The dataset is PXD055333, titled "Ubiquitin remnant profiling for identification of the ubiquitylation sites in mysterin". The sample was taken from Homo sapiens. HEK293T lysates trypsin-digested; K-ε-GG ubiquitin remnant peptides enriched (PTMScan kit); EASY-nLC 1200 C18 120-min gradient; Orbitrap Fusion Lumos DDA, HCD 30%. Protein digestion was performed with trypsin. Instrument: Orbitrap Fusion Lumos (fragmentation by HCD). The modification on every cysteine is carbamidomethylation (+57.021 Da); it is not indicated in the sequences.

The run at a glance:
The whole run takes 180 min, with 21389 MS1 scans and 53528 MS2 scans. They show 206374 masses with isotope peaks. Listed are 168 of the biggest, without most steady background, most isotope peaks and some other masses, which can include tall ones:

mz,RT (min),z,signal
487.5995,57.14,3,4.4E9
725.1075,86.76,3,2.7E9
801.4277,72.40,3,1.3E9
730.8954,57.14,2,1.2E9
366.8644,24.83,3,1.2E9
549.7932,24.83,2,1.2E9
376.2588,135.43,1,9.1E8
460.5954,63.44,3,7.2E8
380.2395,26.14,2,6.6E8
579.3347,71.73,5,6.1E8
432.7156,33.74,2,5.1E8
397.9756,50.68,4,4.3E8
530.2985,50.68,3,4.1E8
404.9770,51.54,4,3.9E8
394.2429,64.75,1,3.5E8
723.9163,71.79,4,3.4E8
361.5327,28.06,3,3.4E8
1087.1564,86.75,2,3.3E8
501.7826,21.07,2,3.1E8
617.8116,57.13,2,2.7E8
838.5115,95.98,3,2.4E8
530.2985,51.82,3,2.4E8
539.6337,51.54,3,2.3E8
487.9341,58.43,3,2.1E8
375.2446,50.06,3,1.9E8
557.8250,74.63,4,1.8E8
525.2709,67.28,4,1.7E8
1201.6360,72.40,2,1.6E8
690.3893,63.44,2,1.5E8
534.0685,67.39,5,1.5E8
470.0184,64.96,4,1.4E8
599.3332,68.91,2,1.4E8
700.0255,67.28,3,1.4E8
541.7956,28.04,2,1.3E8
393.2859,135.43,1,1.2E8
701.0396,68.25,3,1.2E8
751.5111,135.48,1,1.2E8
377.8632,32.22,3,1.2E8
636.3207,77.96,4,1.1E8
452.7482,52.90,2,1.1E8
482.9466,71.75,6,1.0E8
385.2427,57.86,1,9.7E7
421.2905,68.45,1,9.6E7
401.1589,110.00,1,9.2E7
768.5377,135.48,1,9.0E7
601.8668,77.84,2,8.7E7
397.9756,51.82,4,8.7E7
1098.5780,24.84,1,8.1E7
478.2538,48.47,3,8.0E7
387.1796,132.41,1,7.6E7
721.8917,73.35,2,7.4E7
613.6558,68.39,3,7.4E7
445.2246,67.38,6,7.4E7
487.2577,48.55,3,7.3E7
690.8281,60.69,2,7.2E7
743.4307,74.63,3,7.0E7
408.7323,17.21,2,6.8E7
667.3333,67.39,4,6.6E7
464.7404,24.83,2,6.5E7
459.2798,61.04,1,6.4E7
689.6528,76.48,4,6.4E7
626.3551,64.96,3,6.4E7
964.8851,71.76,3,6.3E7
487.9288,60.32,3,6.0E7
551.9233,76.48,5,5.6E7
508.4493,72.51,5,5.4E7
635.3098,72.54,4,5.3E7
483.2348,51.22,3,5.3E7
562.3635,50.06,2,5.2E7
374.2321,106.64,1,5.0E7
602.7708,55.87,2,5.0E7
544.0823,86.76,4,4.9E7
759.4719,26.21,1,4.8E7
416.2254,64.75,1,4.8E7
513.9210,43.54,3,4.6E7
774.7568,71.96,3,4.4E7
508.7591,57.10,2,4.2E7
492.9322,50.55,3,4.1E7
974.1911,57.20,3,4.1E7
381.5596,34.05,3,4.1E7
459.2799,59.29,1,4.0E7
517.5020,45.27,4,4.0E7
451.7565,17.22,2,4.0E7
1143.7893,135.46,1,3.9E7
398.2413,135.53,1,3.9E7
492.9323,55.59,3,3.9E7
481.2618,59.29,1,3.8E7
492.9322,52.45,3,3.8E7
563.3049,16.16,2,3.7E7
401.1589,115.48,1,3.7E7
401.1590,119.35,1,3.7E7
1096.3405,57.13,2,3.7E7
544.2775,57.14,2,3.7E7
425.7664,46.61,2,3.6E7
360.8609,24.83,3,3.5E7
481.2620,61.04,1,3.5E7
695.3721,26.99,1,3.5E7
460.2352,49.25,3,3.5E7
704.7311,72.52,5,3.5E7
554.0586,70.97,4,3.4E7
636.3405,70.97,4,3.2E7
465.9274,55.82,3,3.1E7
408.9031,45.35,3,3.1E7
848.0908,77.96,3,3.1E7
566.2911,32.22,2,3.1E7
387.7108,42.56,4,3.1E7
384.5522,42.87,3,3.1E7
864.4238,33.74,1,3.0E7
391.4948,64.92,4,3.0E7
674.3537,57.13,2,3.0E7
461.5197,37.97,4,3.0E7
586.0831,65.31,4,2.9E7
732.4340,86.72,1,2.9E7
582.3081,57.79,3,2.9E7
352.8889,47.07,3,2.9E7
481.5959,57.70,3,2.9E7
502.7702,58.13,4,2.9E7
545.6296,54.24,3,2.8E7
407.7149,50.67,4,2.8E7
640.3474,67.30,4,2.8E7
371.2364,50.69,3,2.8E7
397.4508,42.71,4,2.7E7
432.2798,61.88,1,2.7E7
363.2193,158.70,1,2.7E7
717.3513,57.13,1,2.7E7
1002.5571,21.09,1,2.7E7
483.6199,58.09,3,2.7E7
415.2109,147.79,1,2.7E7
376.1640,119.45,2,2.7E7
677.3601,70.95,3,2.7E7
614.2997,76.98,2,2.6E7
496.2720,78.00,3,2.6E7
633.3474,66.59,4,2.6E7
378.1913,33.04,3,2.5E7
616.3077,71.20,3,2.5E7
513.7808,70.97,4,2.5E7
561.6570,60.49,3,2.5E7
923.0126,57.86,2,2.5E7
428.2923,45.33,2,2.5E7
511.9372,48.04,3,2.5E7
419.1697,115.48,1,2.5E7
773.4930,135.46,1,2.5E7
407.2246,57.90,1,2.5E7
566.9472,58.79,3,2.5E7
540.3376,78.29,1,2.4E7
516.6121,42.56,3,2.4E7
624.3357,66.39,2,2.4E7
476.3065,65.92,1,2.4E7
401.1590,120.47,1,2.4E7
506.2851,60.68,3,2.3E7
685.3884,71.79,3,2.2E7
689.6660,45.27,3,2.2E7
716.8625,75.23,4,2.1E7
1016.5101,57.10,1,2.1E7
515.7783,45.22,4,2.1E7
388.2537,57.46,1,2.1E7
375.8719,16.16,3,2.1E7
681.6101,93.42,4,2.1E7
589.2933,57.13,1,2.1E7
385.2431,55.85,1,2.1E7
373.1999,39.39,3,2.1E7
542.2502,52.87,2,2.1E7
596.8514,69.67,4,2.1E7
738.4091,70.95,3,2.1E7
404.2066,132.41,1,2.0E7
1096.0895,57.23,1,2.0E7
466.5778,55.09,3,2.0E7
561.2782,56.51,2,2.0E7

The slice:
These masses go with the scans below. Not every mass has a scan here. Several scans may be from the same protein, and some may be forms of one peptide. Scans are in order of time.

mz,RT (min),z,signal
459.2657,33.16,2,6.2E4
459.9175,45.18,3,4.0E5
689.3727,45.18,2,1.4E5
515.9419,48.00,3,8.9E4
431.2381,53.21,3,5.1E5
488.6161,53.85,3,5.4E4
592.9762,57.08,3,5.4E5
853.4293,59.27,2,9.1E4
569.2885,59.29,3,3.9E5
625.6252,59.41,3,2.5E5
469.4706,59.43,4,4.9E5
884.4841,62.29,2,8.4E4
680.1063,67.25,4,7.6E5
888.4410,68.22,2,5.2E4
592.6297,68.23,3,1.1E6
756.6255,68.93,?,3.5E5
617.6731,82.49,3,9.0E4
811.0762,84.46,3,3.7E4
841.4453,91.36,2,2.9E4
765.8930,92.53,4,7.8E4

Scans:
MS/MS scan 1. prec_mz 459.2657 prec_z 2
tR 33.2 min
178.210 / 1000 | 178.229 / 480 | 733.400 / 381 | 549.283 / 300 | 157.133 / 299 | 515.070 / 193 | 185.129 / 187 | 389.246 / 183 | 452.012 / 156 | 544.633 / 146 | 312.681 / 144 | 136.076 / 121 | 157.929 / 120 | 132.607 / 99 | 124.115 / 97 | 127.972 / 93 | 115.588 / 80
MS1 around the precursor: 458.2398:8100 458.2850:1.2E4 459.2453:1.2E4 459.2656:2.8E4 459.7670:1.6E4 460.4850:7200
Leading candidate: LAALCK(gg)K (prob. 0.65) or LAALCKK(gg) (prob. 0.25)
Localization is not certain.
Assigned peaks (best match):
  733.40 y5
  549.28 y3
  157.13 a2
  185.13 b2
  389.25 y2

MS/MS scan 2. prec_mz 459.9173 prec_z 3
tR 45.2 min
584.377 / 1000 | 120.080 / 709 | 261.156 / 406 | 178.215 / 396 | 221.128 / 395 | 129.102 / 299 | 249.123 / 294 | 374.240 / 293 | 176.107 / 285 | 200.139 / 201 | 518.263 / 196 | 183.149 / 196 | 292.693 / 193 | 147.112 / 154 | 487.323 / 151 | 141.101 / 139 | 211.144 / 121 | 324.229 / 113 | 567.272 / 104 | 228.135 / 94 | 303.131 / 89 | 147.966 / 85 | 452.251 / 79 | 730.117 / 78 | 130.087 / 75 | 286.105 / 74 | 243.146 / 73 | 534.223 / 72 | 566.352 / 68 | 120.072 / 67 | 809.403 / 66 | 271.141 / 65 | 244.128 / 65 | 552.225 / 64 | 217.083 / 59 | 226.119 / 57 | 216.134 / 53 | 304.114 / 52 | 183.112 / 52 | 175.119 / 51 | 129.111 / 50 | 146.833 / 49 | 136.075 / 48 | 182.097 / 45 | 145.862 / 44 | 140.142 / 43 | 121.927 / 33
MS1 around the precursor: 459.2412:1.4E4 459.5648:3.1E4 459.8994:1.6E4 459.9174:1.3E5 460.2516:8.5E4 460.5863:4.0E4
Leading candidate: FTSDTK(gg)PIINK (prob. 0.99)
Assigned peaks:
  584.38 y5
  120.08 Imm-F
  261.16 y2
  221.13 a2
  129.10 y1-H2O
  249.12 b2
  374.24 y3
  200.14 int(IN-CO)
  183.15 int(PI-CO)
  292.69 y5^2+
  147.11 y1
  487.32 y4
  211.14 int(PI)
  324.23 int(PII)
  228.14 int(IN)
  130.09 y1-NH3
  286.11 int(TSD-H2O)
  243.15 y2-H2O
  534.22 b5-H2O
  244.13 y2-NH3
  552.23 b5
  217.08 int(DT)
  304.11 int(TSD)

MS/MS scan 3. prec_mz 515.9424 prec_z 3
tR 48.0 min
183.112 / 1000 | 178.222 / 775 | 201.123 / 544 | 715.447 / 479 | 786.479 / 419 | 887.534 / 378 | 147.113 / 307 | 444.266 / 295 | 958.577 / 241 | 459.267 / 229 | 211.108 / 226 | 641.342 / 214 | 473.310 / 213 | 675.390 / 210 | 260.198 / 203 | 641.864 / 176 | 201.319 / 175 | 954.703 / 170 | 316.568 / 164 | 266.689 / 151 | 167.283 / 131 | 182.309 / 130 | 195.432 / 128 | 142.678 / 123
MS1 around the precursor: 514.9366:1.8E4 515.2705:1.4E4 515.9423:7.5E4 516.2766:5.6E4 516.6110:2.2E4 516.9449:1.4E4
Leading candidate: EVEETATAK(gg)NVLK (prob. 0.99)
Assigned peaks:
  201.12 a2
  715.45 y5
  786.48 y6
  887.53 y7
  147.11 y1
  444.27 y7^2+
  958.58 y8
  211.11 b2-H2O
  473.31 y4
  260.20 y2

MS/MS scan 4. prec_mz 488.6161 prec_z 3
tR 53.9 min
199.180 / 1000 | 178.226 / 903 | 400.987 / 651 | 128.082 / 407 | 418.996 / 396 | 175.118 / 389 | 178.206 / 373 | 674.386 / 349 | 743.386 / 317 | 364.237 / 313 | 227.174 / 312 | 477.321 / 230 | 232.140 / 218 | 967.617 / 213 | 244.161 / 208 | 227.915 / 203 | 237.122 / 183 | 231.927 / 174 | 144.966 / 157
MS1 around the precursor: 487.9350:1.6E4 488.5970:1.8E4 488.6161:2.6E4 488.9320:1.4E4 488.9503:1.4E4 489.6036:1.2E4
Leading candidate: LLHIIIDDNK(gg)R (prob. 0.90)
Assigned peaks:
  199.18 a2
  175.12 y1
  364.24 b3
  227.17 b2
  477.32 b4

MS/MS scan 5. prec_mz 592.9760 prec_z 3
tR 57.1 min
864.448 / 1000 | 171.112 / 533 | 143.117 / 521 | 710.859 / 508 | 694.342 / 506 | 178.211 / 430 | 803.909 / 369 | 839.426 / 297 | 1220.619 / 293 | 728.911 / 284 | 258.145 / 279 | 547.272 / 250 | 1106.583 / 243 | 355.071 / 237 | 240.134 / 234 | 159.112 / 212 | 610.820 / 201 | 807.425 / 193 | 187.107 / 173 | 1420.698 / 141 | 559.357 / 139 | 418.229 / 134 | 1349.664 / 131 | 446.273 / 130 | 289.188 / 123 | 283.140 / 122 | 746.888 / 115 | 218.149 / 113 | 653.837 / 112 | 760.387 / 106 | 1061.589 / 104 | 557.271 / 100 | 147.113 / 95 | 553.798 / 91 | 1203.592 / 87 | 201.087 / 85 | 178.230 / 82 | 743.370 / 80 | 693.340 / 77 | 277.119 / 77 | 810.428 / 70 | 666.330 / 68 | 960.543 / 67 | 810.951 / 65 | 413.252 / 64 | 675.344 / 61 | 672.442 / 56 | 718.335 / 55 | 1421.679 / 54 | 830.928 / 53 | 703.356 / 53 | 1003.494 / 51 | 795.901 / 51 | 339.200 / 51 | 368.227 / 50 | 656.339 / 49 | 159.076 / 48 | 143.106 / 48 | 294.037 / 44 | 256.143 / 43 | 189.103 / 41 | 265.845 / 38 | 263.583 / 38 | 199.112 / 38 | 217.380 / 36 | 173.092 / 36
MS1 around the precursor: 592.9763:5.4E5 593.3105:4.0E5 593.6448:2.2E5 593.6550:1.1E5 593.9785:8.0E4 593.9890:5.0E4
Leading candidate: VASVAENK(gg)GLFEEAAK (prob. 0.99)
Assigned peaks:
  864.45 y8
  171.11 b2
  143.12 a2
  710.86 y12^2+
  694.34 y6
  803.91 y14^2+
  839.43 y15^2+
  1220.62 y10
  258.15 b3
  547.27 y5
  1106.58 y9
  240.13 b3-H2O
  159.11 int(SV-CO)
  610.82 y10^2+
  807.43 y7
  187.11 int(SV)
  1420.70 y12
  418.23 y4
  1349.66 y11
  289.19 y3
  218.15 y2
  760.39 y13^2+
  557.27 int(AENK(gg))
  147.11 y1
  553.80 y9^2+
  1203.59 y10-NH3
  201.09 int(AE)
  277.12 int(FE)
  666.33 y11-H2O^2+
  413.25 int(K(gg)GL)
  675.34 y11^2+
  339.20 b4-H2O
  159.08 int(AS)
  173.09 int(AE-CO)

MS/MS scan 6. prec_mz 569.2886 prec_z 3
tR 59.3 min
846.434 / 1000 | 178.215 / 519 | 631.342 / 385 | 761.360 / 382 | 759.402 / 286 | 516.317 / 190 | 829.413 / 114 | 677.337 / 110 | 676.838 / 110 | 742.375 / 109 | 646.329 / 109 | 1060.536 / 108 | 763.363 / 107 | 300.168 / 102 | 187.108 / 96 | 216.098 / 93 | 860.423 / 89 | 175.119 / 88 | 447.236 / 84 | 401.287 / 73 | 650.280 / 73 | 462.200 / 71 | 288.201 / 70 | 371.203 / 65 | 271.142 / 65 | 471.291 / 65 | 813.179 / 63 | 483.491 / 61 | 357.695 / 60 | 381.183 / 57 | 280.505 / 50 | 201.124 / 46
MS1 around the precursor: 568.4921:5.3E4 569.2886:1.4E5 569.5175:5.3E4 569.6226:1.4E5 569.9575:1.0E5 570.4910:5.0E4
Leading candidate: GK(gg)FAQDVSQDDLIR (prob. 0.99)
Assigned peaks:
  846.43 y7
  631.34 y5
  761.36 b6
  759.40 y6
  516.32 y4
  829.41 y7-NH3
  742.38 y6-NH3
  646.33 b5
  1060.54 y9
  300.17 b2
  187.11 int(VS)
  216.10 int(SQ)
  860.42 b7
  175.12 y1
  447.24 b3
  401.29 y3
  462.20 int(FAQD)
  288.20 y2
  371.20 y6-H2O^2+
  381.18 b6^2+

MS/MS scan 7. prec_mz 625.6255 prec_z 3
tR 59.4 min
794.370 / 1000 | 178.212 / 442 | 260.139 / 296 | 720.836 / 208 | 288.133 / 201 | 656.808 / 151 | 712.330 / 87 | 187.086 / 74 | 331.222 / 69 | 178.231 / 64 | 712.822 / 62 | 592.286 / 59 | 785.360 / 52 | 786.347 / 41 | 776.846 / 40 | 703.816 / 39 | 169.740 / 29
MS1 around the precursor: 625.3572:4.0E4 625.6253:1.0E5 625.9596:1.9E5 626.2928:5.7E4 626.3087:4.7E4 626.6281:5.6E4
Leading candidate: TWFQEYMNSK(gg)DRR (prob. 0.90)
Assigned peaks:
  794.37 y11^2+
  260.14 a2
  720.84 y10^2+
  288.13 b2
  656.81 y9^2+
  712.33 y10-NH3^2+
  331.22 y2
  592.29 y8^2+
  785.36 y11-H2O^2+

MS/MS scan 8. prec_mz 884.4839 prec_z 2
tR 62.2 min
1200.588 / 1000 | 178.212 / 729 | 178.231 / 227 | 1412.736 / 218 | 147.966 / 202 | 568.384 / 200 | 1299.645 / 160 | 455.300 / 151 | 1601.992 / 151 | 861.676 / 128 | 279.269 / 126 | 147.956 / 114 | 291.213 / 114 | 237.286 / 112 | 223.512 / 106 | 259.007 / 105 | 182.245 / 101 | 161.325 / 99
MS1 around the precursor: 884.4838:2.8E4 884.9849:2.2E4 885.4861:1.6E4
Leading candidate: LK(gg)LVPLNQESVEER (prob. 0.60)
Assigned peaks:
  1200.59 y10
  1412.74 y12
  568.38 b4
  1299.65 y11
  455.30 int(K(gg)LV)

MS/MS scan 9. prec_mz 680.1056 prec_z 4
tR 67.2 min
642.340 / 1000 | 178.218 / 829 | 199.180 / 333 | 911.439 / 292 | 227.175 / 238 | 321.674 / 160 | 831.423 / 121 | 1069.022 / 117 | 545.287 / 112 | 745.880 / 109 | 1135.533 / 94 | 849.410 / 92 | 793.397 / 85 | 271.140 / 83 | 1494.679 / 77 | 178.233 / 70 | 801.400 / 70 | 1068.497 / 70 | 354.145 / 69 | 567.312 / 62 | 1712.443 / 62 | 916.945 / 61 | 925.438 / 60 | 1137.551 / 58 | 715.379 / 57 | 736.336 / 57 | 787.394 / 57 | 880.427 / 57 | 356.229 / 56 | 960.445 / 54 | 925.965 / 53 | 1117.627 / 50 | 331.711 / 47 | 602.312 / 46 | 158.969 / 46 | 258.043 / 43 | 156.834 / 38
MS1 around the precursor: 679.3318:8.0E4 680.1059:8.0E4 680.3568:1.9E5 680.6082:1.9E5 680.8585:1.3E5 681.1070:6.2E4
Leading candidate: LLLK(gg)SSGQSAQLLSHEPGDPPCLR (prob. 0.90)
Assigned peaks:
  642.34 y5
  199.18 a2
  911.44 y8
  227.18 b2
  321.67 y5^2+
  545.29 y4
  745.88 y13^2+
  793.40 y21^3+
  801.40 y14-NH3^2+
  1068.50 y20^2+
  880.43 y16-NH3^2+
  356.23 int(LK(gg))

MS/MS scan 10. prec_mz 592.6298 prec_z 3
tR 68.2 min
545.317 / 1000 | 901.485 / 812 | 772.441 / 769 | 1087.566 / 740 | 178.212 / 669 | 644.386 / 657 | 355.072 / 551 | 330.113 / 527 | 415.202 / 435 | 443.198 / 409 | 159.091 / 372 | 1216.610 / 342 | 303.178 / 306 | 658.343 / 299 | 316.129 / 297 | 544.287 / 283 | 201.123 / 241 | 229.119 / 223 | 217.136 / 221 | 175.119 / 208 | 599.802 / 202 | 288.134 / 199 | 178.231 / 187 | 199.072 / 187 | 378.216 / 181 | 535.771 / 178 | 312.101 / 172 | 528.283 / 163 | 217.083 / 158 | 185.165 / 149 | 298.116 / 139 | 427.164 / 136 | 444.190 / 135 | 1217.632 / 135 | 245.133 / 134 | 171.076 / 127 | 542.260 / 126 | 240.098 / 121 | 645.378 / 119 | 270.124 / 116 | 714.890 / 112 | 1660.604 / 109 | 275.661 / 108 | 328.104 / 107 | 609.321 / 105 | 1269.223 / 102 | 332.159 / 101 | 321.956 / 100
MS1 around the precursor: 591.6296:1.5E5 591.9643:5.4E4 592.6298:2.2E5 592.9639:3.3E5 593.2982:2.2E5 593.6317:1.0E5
Leading candidate: ESMLVEWEQVK(gg)QR (prob. 0.99)
Assigned peaks:
  545.32 y3
  901.49 y6
  772.44 y5
  1087.57 y7
  644.39 y4
  330.11 b3-H2O
  415.20 int(VEW)
  443.20 b4-H2O
  159.09 Imm-W
  1216.61 y8
  303.18 y2
  658.34 y9^2+
  316.13 int(EW)
  544.29 y7^2+
  201.12 int(VE-CO)
  229.12 int(VE)
  217.14 int(ML-CO)
  175.12 y1
  599.80 y8-H2O^2+
  288.13 int(EW-CO)
  199.07 b2-H2O
  378.22 y5-NH3^2+
  535.77 y7-NH3^2+
  528.28 int(LVEW)
  217.08 b2
  444.19 int(WEQ)
  245.13 int(ML)
  542.26 b5-H2O
  714.89 y10^2+

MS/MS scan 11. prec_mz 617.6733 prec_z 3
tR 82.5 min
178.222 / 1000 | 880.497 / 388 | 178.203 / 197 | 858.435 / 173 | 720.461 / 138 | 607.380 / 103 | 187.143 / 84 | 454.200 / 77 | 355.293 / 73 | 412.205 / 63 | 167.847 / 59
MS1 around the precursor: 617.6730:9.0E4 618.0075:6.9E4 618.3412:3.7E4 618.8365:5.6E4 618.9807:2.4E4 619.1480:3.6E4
Leading candidate: GK(gg)QSLETICLLLAYK (prob. 0.90)
Assigned peaks:
  880.50 y7
  858.44 b7
  720.46 y6
  607.38 y5

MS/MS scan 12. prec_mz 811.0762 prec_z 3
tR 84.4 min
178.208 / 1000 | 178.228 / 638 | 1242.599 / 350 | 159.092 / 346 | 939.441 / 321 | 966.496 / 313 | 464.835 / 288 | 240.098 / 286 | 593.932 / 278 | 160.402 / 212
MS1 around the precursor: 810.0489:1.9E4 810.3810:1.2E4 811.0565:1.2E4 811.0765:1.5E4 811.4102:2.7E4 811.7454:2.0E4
Leading candidate: QQLALYTEK(gg)FEEFQNTLSK (prob. 0.60)
Assigned peaks:
  1242.60 y10
  939.44 y14^2+
  966.50 y8
  240.10 b2-NH3

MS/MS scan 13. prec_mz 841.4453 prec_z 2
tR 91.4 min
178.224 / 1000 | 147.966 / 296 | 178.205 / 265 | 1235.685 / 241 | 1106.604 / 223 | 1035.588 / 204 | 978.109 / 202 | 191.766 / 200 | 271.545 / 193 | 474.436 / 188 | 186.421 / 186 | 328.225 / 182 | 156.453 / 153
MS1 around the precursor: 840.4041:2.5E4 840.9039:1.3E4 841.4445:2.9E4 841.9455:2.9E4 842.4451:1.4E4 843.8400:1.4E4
Leading candidate: GLFEEAAK(gg)LYDLAK (prob. 0.50) or GLFEEAAKLYDLAK(gg) (prob. 0.10)
Localization is not certain.
Assigned peaks (best match):
  1235.69 y10
  1106.60 y9
  1035.59 y8

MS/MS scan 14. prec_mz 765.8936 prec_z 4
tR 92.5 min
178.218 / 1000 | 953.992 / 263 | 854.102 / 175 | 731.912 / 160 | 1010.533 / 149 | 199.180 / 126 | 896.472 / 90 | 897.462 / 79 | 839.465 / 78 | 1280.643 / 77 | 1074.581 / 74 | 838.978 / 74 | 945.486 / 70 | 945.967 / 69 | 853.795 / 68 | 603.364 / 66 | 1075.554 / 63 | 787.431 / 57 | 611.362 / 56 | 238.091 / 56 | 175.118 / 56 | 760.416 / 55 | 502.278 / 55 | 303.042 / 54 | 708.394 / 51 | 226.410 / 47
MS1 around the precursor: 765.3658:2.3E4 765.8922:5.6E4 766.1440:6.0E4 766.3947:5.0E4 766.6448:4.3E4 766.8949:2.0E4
Leading candidate: LLGSMPENAQIDDDVFDK(gg)INKAMLIR (prob. 0.45) or LLGSMPENAQIDDDVFDKINK(gg)AMLIR (prob. 0.45)
Localization is not certain.
Assigned peaks (best match):
  953.99 y15^2+
  731.91 y11^2+
  1010.53 y16^2+
  199.18 a2
  896.47 y14^2+
  897.46 y22^3+
  838.98 y13^2+
  945.49 y15-NH3^2+
  603.36 y5
  175.12 y1
  502.28 b5

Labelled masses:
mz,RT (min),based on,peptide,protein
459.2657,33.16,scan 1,LAALCK(gg)K (site uncertain),TXLNA (or a close relative)
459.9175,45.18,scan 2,FTSDTK(gg)PIINK,NUP93
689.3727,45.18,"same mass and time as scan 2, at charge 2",FTSDTK(gg)PIINK,NUP93
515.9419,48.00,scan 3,EVEETATAK(gg)NVLK,NCAPG
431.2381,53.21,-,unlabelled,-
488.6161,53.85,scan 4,LLHIIIDDNK(gg)R,NCAPG
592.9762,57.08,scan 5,VASVAENK(gg)GLFEEAAK,NUP93
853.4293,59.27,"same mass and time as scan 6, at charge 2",GK(gg)FAQDVSQDDLIR,SNF8
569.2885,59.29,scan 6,GK(gg)FAQDVSQDDLIR,SNF8
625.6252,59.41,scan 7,TWFQEYMNSK(gg)DRR,NUP93
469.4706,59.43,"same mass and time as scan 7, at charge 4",TWFQEYMNSK(gg)DRR,NUP93
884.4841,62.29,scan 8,LK(gg)LVPLNQESVEER (uncertain),"NUP93, if the peptide is right"
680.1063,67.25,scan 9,LLLK(gg)SSGQSAQLLSHEPGDPPCLR,NUP93
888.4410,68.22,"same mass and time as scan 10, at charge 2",ESMLVEWEQVK(gg)QR,NUP93
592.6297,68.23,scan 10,ESMLVEWEQVK(gg)QR,NUP93
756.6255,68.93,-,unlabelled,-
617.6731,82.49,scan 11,GK(gg)QSLETICLLLAYK,PPP1CA (or a close relative)
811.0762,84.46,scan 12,QQLALYTEK(gg)FEEFQNTLSK (uncertain),"TXLNA, if the peptide is right"
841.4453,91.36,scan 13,GLFEEAAK(gg)LYDLAK (uncertain),"NUP93, if the peptide is right"
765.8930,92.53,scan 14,LLGSMPENAQIDDDVFDK(gg)INKAMLIR (site uncertain),NCAPG

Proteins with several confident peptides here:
- Scans 2, 5, 7, 9 and 10: 5 peptides of Nuclear pore complex protein Nup93 (NUP93, Q8N1F7). These scans cover residues 131-143, 350-362, 501-524 and 601-627 of its 819 residues. Scans 8 and 13 may belong here too.
- Scans 3, 4 and 14: 3 peptides of Condensin complex subunit 3 (NCAPG, Q9BPX3). These scans cover residues 125-150, 448-458 and 682-694 of its 1015 residues.